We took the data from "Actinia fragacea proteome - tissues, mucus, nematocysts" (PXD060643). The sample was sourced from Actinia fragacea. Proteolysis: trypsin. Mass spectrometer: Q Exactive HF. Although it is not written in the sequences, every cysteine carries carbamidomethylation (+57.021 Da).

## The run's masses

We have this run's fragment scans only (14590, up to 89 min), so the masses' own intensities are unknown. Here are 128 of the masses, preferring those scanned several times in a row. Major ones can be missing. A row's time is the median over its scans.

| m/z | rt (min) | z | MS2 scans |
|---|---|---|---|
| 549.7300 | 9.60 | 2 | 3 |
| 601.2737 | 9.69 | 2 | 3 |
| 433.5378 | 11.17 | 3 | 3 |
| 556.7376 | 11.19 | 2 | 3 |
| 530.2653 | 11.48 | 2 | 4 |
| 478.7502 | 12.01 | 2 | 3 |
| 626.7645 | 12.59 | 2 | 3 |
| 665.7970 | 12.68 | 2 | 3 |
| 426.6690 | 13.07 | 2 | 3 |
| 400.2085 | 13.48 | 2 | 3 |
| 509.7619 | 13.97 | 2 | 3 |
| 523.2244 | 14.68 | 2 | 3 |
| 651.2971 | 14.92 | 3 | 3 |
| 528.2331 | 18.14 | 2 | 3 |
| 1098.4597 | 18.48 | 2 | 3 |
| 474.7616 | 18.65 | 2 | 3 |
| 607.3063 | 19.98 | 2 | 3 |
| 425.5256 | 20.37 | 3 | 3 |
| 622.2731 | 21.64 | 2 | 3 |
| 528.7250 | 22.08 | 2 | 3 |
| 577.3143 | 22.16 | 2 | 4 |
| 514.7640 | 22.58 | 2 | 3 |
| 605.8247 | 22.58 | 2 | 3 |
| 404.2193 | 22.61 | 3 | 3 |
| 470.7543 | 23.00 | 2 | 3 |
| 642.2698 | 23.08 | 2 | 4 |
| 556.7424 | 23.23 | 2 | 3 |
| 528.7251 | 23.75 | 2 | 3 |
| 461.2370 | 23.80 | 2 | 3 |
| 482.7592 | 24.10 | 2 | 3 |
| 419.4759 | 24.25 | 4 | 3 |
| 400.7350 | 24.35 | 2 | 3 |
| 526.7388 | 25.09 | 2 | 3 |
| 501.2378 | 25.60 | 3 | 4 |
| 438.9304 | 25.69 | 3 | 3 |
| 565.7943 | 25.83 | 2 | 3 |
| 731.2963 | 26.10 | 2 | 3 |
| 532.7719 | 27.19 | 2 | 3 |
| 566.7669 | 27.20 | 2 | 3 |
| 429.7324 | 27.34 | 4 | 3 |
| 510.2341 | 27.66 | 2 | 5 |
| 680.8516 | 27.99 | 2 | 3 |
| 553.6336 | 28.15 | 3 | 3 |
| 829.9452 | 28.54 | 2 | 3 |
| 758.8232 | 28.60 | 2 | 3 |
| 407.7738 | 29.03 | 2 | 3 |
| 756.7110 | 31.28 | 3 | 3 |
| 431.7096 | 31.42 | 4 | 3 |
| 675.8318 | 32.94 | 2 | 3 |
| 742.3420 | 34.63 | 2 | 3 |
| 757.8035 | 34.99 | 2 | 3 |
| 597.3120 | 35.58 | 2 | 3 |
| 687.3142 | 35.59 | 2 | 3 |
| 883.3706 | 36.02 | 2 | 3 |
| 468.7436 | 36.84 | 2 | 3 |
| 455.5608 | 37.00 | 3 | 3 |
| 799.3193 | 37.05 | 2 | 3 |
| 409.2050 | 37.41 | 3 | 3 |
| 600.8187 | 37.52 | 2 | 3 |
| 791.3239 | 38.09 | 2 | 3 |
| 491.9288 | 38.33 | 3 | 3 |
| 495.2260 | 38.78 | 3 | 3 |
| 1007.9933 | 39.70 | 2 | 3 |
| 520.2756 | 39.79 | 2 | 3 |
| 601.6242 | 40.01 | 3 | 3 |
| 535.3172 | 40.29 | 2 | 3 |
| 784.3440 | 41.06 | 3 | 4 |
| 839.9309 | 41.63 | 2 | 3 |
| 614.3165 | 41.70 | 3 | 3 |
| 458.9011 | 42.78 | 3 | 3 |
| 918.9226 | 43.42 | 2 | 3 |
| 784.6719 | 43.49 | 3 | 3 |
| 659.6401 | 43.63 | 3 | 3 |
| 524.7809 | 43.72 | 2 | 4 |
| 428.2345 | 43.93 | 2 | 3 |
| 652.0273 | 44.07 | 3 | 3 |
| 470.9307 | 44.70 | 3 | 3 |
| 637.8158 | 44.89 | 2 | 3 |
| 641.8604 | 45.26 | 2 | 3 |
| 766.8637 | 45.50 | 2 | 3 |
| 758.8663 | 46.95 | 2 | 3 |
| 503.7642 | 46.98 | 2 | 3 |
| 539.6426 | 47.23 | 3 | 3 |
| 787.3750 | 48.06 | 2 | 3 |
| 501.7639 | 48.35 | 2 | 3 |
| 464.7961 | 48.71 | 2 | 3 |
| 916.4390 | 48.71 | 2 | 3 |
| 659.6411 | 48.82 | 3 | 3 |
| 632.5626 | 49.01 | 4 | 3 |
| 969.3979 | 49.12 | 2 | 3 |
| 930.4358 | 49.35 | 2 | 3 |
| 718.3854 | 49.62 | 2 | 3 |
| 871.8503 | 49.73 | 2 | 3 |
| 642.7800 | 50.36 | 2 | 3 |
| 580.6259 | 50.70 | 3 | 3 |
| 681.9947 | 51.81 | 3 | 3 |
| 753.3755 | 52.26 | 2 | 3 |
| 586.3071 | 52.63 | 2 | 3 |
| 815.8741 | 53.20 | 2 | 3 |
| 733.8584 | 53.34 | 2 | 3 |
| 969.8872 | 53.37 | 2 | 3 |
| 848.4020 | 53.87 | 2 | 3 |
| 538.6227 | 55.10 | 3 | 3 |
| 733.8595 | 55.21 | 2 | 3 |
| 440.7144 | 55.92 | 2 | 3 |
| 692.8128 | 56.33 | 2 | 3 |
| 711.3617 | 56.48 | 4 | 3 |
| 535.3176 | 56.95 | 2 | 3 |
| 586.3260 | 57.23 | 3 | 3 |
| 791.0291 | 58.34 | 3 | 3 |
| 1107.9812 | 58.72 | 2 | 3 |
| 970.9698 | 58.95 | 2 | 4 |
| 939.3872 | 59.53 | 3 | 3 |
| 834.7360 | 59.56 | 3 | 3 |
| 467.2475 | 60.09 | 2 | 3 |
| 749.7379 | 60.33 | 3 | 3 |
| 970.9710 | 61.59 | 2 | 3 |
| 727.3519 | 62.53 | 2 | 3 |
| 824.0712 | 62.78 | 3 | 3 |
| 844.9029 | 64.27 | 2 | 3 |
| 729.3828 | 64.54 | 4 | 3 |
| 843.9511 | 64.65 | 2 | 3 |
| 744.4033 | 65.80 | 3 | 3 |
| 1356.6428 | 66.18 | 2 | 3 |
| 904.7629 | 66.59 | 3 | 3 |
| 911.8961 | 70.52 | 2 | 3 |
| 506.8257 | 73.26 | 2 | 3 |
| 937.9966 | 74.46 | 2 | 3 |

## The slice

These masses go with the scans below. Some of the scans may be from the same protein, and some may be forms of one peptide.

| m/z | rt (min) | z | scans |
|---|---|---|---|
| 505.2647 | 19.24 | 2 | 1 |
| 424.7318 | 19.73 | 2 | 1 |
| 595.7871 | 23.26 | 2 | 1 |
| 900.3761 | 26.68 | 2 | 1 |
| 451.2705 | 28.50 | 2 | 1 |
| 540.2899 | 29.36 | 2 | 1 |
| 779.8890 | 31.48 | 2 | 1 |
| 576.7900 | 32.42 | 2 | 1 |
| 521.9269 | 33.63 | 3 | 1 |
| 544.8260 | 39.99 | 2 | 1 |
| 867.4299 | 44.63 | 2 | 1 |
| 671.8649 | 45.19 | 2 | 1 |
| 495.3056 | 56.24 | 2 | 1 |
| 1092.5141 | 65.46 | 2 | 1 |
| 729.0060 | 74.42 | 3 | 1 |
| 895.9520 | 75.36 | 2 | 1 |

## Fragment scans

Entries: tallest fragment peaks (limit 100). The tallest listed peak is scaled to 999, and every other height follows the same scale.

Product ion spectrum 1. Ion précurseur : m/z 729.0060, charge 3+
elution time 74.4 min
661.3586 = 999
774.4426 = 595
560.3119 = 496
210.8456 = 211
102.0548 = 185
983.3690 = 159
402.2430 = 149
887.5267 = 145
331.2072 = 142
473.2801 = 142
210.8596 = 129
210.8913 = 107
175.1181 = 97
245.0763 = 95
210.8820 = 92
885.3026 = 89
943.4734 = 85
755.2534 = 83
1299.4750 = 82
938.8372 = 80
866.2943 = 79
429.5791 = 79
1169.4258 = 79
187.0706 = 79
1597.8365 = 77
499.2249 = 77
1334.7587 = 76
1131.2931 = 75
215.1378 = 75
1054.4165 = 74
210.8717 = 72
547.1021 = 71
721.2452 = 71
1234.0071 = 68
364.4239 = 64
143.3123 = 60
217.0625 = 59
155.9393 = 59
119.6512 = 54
ID: N[Deamidated]SVGSDCYVADEIITSAAGVR
Certainty: probable
Protein: Aminopeptidase W07G4.4 (LOC116302420, A0A6P8IMG4, Actinia tenebrosa)
Peak assignments: 175.1181 [y_1] | 331.2072 [y_3] | 402.2430 [y_4] | 473.2801 [y_5] | 560.3119 [y_6] | 661.3586 [y_7] | 774.4426 [y_8] | 887.5267 [y_9] | 721.2452 [b_7] | 983.3690 [b_9] | 1054.4165 [b_10] | 1169.4258 [b_11] | 866.2943 [b_8-H2O] | 187.0706 [int AD] | 215.1378 [int IT] | 245.0763 [int DE] | 102.0548 [imm. E]

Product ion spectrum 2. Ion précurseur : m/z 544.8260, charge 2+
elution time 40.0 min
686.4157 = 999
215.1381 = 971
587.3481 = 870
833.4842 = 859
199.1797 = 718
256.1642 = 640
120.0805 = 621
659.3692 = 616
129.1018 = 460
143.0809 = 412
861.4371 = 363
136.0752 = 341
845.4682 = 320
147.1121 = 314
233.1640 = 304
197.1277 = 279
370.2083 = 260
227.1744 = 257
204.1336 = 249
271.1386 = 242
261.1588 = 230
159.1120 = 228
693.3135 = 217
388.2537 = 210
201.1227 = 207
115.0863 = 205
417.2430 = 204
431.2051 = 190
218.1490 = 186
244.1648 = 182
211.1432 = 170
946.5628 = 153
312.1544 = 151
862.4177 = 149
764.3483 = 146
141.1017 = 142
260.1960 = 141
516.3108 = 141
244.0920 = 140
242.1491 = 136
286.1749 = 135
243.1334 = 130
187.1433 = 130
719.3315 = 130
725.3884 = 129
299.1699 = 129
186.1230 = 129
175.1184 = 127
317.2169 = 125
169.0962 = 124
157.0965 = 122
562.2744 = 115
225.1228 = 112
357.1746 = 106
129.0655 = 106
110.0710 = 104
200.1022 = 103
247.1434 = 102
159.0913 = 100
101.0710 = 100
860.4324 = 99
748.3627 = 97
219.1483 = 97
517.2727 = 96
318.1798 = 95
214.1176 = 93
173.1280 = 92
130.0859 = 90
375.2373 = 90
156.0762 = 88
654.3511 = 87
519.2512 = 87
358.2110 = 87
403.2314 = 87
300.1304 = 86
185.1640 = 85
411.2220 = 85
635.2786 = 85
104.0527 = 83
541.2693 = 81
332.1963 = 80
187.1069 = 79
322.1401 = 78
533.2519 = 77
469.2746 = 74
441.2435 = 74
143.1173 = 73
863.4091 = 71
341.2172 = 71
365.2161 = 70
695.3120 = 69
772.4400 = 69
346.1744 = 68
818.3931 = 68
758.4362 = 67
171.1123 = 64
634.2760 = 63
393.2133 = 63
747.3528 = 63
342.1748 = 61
ID: AALFVAQAVAK
Certainty: secure
Protein: D-erythrulose reductase-like (LOC116308642, A0A6P8J5K9, Actinia tenebrosa)
Peak assignments: 147.1121 [y_1] | 218.1490 [y_2] | 317.2169 [y_3] | 388.2537 [y_4] | 516.3108 [y_5] | 587.3481 [y_6] | 686.4157 [y_7] | 833.4842 [y_8] | 417.2430 [y_8++] | 946.5628 [y_9] | 143.0809 [b_2] | 256.1642 [b_3] | 403.2314 [b_4] | 129.1018 [y_1-H2O] | 130.0859 [y_1-NH3] | 201.1227 [y_2-NH3] | 115.0863 [a_2] | 375.2373 [a_4] | 242.1491 [int AVA] | 271.1386 [int AQA] | 299.1699 [int VAQ] | 318.1798 [int FVA] | 332.1963 [int ALF] | 370.2083 [int VAQA] | 101.0710 [imm. Q] | 120.0805 [imm. F]

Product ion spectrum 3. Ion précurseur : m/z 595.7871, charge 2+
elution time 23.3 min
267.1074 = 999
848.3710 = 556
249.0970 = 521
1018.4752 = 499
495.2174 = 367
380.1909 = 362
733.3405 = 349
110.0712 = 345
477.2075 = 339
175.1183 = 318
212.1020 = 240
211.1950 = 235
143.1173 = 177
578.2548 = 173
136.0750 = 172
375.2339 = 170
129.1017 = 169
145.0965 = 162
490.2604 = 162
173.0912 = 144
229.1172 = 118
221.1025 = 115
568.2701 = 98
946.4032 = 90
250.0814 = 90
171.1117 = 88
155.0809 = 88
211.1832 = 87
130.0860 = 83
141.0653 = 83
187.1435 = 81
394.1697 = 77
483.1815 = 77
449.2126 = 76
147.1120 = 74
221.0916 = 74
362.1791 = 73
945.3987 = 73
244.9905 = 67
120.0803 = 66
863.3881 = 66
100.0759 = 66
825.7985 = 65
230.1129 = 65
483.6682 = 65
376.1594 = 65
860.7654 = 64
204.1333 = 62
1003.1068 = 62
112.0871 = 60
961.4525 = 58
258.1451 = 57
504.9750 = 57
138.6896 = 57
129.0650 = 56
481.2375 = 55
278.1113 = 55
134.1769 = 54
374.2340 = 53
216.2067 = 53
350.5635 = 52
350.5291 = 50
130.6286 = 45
ID: ATGLDNEDLSR
Certainty: secure
Protein: Endonuclease/exonuclease/phosphatase family domain-containing protein 1 (LOC116292565, A0A6P8HH86, Actinia tenebrosa)
Peak assignments: 175.1183 [y_1] | 375.2339 [y_3] | 490.2604 [y_4] | 733.3405 [y_6] | 848.3710 [y_7] | 961.4525 [y_8] | 1018.4752 [y_9] | 173.0912 [b_2] | 230.1129 [b_3] | 155.0809 [b_2-H2O] | 212.1020 [b_3-H2O] | 145.0965 [a_2] | 112.0871 [imm. R-NH3]

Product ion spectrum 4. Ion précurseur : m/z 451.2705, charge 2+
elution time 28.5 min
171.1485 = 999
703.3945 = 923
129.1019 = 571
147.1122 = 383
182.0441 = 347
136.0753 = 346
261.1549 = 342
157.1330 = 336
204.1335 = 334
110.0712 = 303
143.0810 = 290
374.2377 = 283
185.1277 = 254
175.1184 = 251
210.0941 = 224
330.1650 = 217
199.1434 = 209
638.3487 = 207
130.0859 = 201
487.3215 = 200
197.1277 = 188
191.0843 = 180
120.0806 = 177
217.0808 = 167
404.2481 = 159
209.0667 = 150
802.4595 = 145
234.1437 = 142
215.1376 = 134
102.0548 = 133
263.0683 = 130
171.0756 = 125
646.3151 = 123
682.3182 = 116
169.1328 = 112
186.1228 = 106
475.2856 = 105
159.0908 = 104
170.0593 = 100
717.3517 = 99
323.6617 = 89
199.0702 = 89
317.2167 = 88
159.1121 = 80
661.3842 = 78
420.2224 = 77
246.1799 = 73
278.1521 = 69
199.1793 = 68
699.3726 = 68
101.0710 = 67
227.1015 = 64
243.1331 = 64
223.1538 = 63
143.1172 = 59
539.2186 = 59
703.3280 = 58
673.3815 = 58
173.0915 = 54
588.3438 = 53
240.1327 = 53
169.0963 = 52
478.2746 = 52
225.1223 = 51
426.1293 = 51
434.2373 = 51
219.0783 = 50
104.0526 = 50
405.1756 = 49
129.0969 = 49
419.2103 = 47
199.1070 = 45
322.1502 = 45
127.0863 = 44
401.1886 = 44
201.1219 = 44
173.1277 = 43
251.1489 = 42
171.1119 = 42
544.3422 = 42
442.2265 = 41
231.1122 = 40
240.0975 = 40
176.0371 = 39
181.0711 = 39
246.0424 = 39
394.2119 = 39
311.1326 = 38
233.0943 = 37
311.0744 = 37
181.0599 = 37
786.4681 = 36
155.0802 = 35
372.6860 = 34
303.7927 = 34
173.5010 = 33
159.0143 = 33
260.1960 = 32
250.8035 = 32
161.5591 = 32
ID: VVSEILGGK
Certainty: secure
Protein: Alanine--tRNA ligase (LOC116300691, A0A6P8IFK1, Actinia tenebrosa)
Peak assignments: 147.1122 [y_1] | 204.1335 [y_2] | 261.1549 [y_3] | 374.2377 [y_4] | 487.3215 [y_5] | 703.3945 [y_7] | 802.4595 [y_8] | 199.1434 [b_2] | 129.1019 [y_1-H2O] | 130.0859 [y_1-NH3] | 186.1228 [y_2-H2O] | 171.1485 [a_2] | 330.1650 [int SEI] | 102.0548 [imm. E]

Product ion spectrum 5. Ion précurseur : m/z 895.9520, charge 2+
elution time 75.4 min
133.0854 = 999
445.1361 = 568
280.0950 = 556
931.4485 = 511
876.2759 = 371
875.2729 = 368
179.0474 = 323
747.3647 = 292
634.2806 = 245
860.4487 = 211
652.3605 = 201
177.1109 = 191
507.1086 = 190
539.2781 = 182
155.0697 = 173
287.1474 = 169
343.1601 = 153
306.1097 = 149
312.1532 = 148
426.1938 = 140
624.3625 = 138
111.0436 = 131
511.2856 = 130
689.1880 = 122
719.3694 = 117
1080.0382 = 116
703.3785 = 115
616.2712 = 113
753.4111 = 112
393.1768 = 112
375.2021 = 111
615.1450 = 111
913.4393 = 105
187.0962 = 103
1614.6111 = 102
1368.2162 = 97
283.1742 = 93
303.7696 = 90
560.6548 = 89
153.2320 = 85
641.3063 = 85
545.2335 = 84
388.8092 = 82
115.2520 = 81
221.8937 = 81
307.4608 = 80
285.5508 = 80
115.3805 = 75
ID: ASM[Oxidation]ISGALLPVDGGLLTC
Certainty: probable
Protein: D-erythrulose reductase-like (LOC116308642, A0A6P8J5K9, Actinia tenebrosa)
Peak assignments: 179.0474 [y_1] | 280.0950 [y_2] | 393.1768 [y_3] | 931.4485 [y_9] | 306.1097 [b_3] | 634.2806 [b_7] | 747.3647 [b_8] | 860.4487 [b_9] | 913.4393 [y_9-H2O] | 545.2335 [b_6-H2O] | 616.2712 [b_7-H2O] | 719.3694 [a_8] | 312.1532 [int PVD] | 343.1601 [int DGGL] | 426.1938 [int PVDGG] | 539.2781 [int PVDGGL]

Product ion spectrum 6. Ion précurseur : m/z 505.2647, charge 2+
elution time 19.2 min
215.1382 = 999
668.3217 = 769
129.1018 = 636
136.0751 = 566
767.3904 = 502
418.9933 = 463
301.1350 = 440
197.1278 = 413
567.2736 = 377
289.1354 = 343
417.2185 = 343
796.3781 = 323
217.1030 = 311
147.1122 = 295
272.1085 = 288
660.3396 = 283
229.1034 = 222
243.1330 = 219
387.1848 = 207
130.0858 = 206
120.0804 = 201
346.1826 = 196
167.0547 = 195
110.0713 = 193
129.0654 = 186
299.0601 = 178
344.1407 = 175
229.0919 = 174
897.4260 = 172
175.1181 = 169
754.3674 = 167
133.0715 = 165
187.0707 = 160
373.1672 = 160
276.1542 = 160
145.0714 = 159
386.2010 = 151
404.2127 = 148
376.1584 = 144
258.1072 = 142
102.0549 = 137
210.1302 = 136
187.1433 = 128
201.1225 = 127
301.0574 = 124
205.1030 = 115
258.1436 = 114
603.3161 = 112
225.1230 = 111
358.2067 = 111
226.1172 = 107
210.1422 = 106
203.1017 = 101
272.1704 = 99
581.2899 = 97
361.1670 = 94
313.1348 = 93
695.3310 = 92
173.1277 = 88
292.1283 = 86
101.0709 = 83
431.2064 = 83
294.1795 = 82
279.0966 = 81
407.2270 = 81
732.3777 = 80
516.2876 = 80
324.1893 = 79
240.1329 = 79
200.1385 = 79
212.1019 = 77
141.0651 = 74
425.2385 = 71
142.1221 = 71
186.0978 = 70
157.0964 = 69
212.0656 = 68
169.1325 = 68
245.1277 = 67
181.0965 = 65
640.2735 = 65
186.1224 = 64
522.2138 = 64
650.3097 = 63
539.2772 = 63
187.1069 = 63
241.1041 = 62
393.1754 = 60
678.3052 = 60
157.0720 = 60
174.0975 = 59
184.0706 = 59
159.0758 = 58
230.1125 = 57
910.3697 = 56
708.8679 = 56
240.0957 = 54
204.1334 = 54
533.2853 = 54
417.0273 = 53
ID: EIVTYQEK
Certainty: secure
Protein: Major antigen-like (LOC116302482, A0A6P8ILJ0, Actinia tenebrosa)
Peak assignments: 147.1122 [y_1] | 276.1542 [y_2] | 404.2127 [y_3] | 567.2736 [y_4] | 668.3217 [y_5] | 767.3904 [y_6] | 243.1330 [b_2] | 129.1018 [y_1-H2O] | 130.0858 [y_1-NH3] | 258.1436 [y_2-H2O] | 386.2010 [y_3-H2O] | 387.1848 [y_3-NH3] | 650.3097 [y_5-H2O] | 225.1230 [b_2-H2O] | 324.1893 [b_3-H2O] | 425.2385 [b_4-H2O] | 102.0549 [a_1] | 215.1382 [a_2] | 393.1754 [int TYQ] | 522.2138 [int TYQE] | 101.0709 [imm. Q] | 136.0751 [imm. Y]

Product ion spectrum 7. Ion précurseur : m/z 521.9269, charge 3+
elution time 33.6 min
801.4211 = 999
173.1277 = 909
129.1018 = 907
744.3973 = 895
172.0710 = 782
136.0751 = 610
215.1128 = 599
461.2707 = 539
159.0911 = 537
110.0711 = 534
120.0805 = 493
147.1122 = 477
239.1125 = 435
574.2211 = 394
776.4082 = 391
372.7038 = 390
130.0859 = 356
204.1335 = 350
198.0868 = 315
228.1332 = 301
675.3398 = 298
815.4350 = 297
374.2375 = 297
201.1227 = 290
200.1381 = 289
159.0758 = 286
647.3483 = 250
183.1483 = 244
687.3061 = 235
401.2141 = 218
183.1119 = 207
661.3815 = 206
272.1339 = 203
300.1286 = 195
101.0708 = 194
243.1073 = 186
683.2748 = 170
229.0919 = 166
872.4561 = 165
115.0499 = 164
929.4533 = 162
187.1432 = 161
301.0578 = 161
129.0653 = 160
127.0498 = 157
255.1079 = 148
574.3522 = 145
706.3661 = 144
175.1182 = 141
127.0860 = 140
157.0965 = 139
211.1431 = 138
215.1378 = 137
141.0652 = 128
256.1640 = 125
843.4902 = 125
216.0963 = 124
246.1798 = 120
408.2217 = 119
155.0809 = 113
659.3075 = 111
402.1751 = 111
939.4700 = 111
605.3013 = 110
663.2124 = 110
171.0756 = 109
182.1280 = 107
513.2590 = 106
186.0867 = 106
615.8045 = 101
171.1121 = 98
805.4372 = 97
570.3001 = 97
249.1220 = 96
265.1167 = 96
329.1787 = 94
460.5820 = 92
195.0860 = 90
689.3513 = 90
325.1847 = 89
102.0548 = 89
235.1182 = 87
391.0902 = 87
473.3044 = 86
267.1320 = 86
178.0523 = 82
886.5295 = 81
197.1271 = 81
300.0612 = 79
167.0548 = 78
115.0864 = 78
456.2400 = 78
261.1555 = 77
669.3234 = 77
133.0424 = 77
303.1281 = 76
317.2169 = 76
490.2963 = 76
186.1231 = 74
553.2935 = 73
ID: THYGDLTDSTNLVK
Certainty: secure
Protein: GDP-mannose 4,6 dehydratase (LOC116294561, A0A6P8HZL0, Actinia tenebrosa)
Peak assignments: 147.1122 [y_1] | 246.1798 [y_2] | 473.3044 [y_4] | 574.3522 [y_5] | 661.3815 [y_6] | 776.4082 [y_7] | 553.2935 [y_10++] | 239.1125 [b_2] | 402.1751 [b_3] | 574.2211 [b_5] | 687.3061 [b_6] | 129.1018 [y_1-H2O] | 130.0859 [y_1-NH3] | 659.3075 [a_6] | 110.0711 [imm. H] | 136.0751 [imm. Y]

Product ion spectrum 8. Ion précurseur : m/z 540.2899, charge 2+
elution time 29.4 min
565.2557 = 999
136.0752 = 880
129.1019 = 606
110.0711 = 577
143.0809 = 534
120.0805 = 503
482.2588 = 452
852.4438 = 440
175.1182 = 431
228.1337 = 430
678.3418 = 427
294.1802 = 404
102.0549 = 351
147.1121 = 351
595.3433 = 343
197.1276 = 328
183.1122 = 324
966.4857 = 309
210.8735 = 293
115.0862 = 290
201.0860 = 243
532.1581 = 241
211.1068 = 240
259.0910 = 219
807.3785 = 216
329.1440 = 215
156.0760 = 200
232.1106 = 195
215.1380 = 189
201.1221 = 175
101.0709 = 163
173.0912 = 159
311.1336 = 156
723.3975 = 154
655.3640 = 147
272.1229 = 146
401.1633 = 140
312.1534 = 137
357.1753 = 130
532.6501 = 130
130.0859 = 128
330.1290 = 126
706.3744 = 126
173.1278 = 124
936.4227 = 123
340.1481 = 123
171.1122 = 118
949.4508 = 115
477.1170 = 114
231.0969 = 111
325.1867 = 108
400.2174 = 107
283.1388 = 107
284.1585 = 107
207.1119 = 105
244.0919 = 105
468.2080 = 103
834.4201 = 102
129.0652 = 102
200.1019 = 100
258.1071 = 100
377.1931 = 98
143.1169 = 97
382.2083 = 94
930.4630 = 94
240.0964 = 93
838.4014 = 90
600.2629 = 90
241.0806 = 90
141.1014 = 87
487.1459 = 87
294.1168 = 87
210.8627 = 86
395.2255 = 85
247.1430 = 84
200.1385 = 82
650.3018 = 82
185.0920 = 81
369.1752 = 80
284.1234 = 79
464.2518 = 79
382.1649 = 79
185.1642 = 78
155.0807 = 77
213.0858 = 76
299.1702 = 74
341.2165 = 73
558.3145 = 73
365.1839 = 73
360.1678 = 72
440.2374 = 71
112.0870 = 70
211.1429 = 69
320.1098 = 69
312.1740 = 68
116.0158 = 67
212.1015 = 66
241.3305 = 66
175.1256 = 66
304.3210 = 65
ID: LNEQISTFK
Certainty: secure
Protein: Major antigen-like (LOC116302482, A0A6P8ILJ0, Actinia tenebrosa)
Peak assignments: 147.1121 [y_1] | 294.1802 [y_2] | 395.2255 [y_3] | 482.2588 [y_4] | 595.3433 [y_5] | 723.3975 [y_6] | 852.4438 [y_7] | 966.4857 [y_8] | 228.1337 [b_2] | 357.1753 [b_3] | 129.1019 [y_1-H2O] | 130.0859 [y_1-NH3] | 464.2518 [y_4-H2O] | 706.3744 [y_6-NH3] | 949.4508 [y_8-NH3] | 211.1068 [b_2-NH3] | 340.1481 [b_3-NH3] | 468.2080 [b_4-NH3] | 200.1385 [a_2] | 101.0709 [imm. Q] | 102.0549 [imm. E] | 120.0805 [imm. F]

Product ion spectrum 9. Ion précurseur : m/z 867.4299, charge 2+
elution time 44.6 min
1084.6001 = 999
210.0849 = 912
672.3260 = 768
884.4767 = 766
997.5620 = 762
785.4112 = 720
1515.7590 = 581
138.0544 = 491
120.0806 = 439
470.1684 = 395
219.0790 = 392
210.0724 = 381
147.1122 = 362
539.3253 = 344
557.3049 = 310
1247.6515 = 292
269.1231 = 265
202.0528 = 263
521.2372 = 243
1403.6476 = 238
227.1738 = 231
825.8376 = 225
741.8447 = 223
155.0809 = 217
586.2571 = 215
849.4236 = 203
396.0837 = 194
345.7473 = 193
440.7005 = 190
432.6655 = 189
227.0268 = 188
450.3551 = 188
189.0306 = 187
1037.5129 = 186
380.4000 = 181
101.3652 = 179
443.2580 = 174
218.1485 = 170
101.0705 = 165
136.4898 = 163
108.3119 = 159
ID: AM[Oxidation]GPNYSIVLDNGPAAK
Certainty: secure
Protein: Aminopeptidase W07G4.4 (LOC116302420, A0A6P8IMG4, Actinia tenebrosa)
Peak assignments: 147.1122 [y_1] | 218.1485 [y_2] | 443.2580 [y_5] | 557.3049 [y_6] | 672.3260 [y_7] | 785.4112 [y_8] | 884.4767 [y_9] | 997.5620 [y_10] | 1084.6001 [y_11] | 1247.6515 [y_12] | 1515.7590 [y_15] | 219.0790 [b_2] | 155.0809 [b_2-CH4SO] | 470.1684 [b_5-NH3] | 586.2571 [b_6-CH4SO] | 269.1231 [int GPN]

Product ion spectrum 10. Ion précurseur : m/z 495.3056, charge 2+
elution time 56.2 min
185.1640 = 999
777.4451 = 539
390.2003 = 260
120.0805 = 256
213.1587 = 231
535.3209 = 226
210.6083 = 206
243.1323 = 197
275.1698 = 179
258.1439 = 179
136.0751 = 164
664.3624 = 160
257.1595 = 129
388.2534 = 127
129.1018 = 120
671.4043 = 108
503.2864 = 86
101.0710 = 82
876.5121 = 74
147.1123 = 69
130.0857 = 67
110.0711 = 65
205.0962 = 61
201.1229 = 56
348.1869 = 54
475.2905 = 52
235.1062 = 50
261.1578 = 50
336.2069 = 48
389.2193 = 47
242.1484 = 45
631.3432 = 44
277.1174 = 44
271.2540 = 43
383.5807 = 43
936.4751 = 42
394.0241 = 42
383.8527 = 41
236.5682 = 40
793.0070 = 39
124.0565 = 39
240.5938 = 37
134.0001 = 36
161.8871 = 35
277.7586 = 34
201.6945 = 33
ID: LVLEFLQK
Certainty: secure
Protein: Collagen alpha-1(XII) chain-like (LOC116300524, A0A6P8ICG7, Actinia tenebrosa)
Peak assignments: 147.1123 [y_1] | 275.1698 [y_2] | 388.2534 [y_3] | 535.3209 [y_4] | 664.3624 [y_5] | 777.4451 [y_6] | 876.5121 [y_7] | 213.1587 [b_2] | 129.1018 [y_1-H2O] | 130.0857 [y_1-NH3] | 257.1595 [y_2-H2O] | 258.1439 [y_2-NH3] | 185.1640 [a_2] | 242.1484 [int LQ] | 243.1323 [int LE] | 261.1578 [int FL] | 277.1174 [int EF] | 389.2193 [int FLQ] | 390.2003 [int LEF] | 503.2864 [int LEFL] | 101.0710 [imm. Q] | 120.0805 [imm. F]

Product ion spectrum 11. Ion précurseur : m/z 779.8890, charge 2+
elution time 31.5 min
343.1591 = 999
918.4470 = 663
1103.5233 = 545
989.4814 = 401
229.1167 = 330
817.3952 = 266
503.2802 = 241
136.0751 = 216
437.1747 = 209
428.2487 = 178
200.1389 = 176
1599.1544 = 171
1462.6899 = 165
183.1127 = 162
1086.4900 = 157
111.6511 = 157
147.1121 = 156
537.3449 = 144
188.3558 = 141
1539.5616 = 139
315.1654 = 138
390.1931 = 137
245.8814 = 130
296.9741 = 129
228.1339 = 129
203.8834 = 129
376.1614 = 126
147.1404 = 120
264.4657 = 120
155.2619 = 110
ID: IDNLNATNAELQDK
Certainty: secure
Protein: Major antigen-like (LOC116302482, A0A6P8ILJ0, Actinia tenebrosa)
Peak assignments: 147.1121 [y_1] | 390.1931 [y_3] | 503.2802 [y_4] | 817.3952 [y_7] | 918.4470 [y_8] | 989.4814 [y_9] | 1103.5233 [y_10] | 229.1167 [b_2] | 343.1591 [b_3] | 1086.4900 [y_10-NH3] | 315.1654 [a_3] | 200.1389 [int NL-CO] | 228.1339 [int NL]

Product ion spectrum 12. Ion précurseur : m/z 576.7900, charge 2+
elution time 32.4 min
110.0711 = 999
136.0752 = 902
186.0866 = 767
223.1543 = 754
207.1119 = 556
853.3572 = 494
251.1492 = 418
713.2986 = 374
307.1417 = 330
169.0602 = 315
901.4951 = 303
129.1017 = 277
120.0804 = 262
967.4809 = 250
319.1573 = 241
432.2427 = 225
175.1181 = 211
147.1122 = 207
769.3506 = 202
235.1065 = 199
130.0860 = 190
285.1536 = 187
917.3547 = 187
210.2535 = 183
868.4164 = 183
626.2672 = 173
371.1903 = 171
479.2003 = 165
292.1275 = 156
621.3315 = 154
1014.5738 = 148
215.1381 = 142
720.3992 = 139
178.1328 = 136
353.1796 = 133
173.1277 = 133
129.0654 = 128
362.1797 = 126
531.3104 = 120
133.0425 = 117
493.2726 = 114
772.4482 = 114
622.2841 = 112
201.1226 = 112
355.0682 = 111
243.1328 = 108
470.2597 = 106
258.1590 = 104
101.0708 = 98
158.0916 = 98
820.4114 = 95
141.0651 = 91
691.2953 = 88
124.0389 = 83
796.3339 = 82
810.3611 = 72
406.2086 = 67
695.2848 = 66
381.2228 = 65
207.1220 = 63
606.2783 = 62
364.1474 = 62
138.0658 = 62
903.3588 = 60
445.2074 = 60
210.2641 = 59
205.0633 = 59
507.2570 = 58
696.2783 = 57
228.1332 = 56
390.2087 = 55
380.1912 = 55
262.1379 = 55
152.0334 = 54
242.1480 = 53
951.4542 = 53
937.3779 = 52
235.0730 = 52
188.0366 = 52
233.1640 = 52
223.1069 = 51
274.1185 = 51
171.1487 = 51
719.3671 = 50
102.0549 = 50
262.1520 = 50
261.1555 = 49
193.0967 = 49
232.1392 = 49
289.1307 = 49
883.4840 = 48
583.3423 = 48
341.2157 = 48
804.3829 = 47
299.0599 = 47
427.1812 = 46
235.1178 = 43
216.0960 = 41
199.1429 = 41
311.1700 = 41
ID: GQVVFDTVCK
Certainty: secure
Protein: FERM domain-containing protein 5-like (LOC116294208, A0A6P8HMN5, Actinia tenebrosa)
Peak assignments: 147.1122 [y_1] | 307.1417 [y_2] | 406.2086 [y_3] | 507.2570 [y_4] | 622.2841 [y_5] | 769.3506 [y_6] | 868.4164 [y_7] | 967.4809 [y_8] | 186.0866 [b_2] | 285.1536 [b_3] | 129.1017 [y_1-H2O] | 130.0860 [y_1-NH3] | 289.1307 [y_2-H2O] | 169.0602 [b_2-NH3] | 158.0916 [a_2] | 364.1474 [int FDT] | 101.0708 [imm. Q] | 120.0804 [imm. F] | 133.0425 [imm. C(cam)]
Apparently also in the isolation window: HIEIQVLGDK, 2+, precursor 576.32. Ions: 251.1492 [b_2] | 262.1379 [y_2] | 319.1573 [y_3] | 380.1912 [b_3] | 432.2427 [y_4] | 493.2726 [b_4] | 531.3104 [y_5] | 621.3315 [b_5] | 720.3992 [b_6] | 772.4482 [y_7] | 901.4951 [y_8] | 1014.5738 [y_9]

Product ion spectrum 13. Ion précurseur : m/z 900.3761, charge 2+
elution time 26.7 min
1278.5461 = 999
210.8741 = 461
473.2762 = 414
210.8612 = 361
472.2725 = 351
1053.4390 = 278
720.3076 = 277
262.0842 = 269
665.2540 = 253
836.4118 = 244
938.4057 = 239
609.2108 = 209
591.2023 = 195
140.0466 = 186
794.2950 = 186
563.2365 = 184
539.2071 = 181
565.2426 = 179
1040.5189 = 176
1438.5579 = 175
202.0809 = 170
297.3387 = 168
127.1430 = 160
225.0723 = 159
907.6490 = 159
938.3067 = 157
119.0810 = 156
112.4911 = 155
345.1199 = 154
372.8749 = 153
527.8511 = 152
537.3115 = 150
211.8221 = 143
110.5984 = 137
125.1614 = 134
ID: none found

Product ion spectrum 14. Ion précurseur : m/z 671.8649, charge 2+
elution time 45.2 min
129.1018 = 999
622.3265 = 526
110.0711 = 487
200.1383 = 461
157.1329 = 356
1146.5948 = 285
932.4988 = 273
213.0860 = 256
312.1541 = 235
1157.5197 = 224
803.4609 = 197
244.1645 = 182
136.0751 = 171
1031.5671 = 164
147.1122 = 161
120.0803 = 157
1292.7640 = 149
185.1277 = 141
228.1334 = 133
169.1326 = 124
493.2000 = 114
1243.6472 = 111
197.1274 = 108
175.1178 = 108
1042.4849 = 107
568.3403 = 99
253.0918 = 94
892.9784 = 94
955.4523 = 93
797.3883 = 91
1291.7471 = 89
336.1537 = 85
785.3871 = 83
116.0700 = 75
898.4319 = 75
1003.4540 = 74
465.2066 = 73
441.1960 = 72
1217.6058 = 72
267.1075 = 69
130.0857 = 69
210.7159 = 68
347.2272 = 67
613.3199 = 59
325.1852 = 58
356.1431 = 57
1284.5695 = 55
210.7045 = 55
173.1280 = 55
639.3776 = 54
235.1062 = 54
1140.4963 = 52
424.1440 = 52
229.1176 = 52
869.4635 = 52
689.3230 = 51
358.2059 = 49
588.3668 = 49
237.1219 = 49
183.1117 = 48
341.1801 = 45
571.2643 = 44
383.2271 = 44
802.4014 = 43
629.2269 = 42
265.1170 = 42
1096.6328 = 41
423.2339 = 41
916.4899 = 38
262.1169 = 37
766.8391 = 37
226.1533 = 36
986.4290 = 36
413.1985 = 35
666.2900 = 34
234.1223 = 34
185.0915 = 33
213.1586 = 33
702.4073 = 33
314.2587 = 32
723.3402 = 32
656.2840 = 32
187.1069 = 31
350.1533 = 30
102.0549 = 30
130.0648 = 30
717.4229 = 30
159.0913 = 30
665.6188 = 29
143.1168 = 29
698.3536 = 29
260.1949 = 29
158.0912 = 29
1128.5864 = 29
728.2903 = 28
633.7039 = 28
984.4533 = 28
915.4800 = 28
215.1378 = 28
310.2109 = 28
ID: VPDVESQLQSIK
Certainty: secure
Protein: Prominin-1-A-like isoform X1 (LOC116292800, A0A6P8HTV5, Actinia tenebrosa)
Peak assignments: 147.1122 [y_1] | 260.1949 [y_2] | 347.2272 [y_3] | 588.3668 [y_5] | 803.4609 [y_7] | 932.4988 [y_8] | 1031.5671 [y_9] | 1146.5948 [y_10] | 1243.6472 [y_11] | 622.3265 [y_11++] | 197.1274 [b_2] | 312.1541 [b_3] | 129.1018 [y_1-H2O] | 130.0857 [y_1-NH3] | 915.4800 [y_8-NH3] | 1128.5864 [y_10-H2O] | 613.3199 [y_11-H2O++] | 169.1326 [a_2] | 441.1960 [int PDVE] | 656.2840 [int PDVESQ] | 102.0549 [imm. E]

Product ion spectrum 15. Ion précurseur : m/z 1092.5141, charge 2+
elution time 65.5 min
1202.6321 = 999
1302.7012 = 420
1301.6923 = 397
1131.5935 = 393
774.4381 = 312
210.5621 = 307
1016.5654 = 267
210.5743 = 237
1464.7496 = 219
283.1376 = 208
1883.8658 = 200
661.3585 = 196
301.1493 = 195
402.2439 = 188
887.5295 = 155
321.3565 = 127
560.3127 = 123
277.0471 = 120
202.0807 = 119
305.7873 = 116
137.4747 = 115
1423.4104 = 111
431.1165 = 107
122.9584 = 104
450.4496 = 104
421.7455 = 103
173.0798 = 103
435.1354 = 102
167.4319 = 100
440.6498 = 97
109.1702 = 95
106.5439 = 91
Relative to scan 1, this peptide measures about 0.98 Da lighter. Recurring here: that scan's y_4, y_6, y_7, y_8 and y_9.
ID: NSVGSDCYVADEIITSAAGVR
Certainty: secure
Protein: Aminopeptidase W07G4.4 (LOC116302420, A0A6P8IMG4, Actinia tenebrosa)
Peak assignments: 402.2439 [y_4] | 560.3127 [y_6] | 661.3585 [y_7] | 774.4381 [y_8] | 887.5295 [y_9] | 1016.5654 [y_10] | 1131.5935 [y_11] | 1202.6321 [y_12] | 1301.6923 [y_13] | 1464.7496 [y_14] | 1883.8658 [y_18] | 202.0807 [b_2] | 301.1493 [b_3] | 283.1376 [b_3-H2O] | 1302.7012 [y_13 isotope]

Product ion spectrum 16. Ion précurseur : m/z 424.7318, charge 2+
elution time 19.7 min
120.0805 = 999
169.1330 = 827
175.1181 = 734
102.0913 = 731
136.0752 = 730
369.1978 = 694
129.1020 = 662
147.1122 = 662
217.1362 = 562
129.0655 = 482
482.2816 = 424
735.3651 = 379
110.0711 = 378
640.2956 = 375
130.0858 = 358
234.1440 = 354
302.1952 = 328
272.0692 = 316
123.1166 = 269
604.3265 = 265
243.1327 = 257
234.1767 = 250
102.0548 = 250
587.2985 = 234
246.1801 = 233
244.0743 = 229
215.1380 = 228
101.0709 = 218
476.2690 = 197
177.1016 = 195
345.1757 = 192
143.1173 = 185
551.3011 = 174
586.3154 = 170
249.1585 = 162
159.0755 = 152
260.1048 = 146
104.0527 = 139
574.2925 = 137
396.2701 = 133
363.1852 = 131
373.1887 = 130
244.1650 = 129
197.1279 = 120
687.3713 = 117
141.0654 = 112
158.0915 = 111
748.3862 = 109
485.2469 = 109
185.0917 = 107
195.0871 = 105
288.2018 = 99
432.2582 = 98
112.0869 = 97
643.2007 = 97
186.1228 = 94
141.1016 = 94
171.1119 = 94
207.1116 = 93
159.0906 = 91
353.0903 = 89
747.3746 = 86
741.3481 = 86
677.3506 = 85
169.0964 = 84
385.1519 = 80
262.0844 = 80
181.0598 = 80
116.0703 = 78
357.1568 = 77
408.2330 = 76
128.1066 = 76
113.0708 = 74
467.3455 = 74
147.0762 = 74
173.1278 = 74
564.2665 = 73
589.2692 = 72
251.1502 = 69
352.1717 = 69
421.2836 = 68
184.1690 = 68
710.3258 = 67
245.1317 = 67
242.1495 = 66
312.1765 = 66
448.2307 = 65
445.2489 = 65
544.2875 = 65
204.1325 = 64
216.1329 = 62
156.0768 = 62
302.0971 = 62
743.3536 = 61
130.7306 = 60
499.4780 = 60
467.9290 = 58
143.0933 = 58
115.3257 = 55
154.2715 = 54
ID: LMQIESK
Certainty: secure
Protein: Major antigen-like (LOC116302482, A0A6P8ILJ0, Actinia tenebrosa)
Peak assignments: 147.1122 [y_1] | 234.1440 [y_2] | 363.1852 [y_3] | 476.2690 [y_4] | 604.3265 [y_5] | 735.3651 [y_6] | 245.1317 [b_2] | 373.1887 [b_3] | 129.1020 [y_1-H2O] | 130.0858 [y_1-NH3] | 216.1329 [y_2-H2O] | 345.1757 [y_3-H2O] | 586.3154 [y_5-H2O] | 587.2985 [y_5-NH3] | 217.1362 [a_2] | 101.0709 [imm. Q] | 102.0548 [imm. E] | 104.0527 [imm. M]

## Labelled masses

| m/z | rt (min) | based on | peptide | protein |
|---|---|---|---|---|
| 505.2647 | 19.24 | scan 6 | EIVTYQEK | Major antigen-like (A0A6P8ILJ0) |
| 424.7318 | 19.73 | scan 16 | LMQIESK | Major antigen-like (A0A6P8ILJ0) |
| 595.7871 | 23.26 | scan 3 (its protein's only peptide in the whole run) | ATGLDNEDLSR | Endonuclease/exonuclease/phosphatase family domain-containing protein 1 (A0A6P8HH86) (rests on one peptide) |
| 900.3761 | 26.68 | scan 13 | unlabelled | - |
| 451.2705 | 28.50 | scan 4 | VVSEILGGK | Alanine--tRNA ligase (A0A6P8IFK1) |
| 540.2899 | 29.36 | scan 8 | LNEQISTFK | Major antigen-like (A0A6P8ILJ0) |
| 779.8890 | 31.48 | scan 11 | IDNLNATNAELQDK | Major antigen-like (A0A6P8ILJ0) |
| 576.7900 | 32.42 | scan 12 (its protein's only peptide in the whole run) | GQVVFDTVCK | FERM domain-containing protein 5-like (A0A6P8HMN5) (rests on one peptide) |
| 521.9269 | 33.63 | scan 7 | THYGDLTDSTNLVK | GDP-mannose 4,6 dehydratase (A0A6P8HZL0) |
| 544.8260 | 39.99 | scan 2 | AALFVAQAVAK | D-erythrulose reductase-like (A0A6P8J5K9) |
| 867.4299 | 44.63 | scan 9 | AM[Oxidation]GPNYSIVLDNGPAAK | Aminopeptidase W07G4.4 (A0A6P8IMG4) |
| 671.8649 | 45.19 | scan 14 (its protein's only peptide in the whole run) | VPDVESQLQSIK | Prominin-1-A-like isoform X1 (A0A6P8HTV5) (rests on one peptide) |
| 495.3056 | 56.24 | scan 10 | LVLEFLQK | Collagen alpha-1(XII) chain-like (A0A6P8ICG7) |
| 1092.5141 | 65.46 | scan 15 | NSVGSDCYVADEIITSAAGVR | Aminopeptidase W07G4.4 (A0A6P8IMG4) |
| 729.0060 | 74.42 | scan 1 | N[Deamidated]SVGSDCYVADEIITSAAGVR | Aminopeptidase W07G4.4 (A0A6P8IMG4) |
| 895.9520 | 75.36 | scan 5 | ASM[Oxidation]ISGALLPVDGGLLTC | D-erythrulose reductase-like (A0A6P8J5K9) |

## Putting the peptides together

- Scans 1, 9 and 15: 2 peptides of Aminopeptidase W07G4.4 (LOC116302420, A0A6P8IMG4, Actinia tenebrosa). These scans cover residues 318-338 and 384-400 of its 514 residues.
- Scans 2 and 5: 2 peptides of D-erythrulose reductase-like (LOC116308642, A0A6P8J5K9, Actinia tenebrosa). These scans cover residues 110-120 and 227-244 of its 244 residues.
- Scans 6, 8, 11 and 16: 4 peptides of Major antigen-like (LOC116302482, A0A6P8ILJ0, Actinia tenebrosa). These scans cover residues 108-116, 317-330, 987-993 and 2601-2608 of its 3603 residues.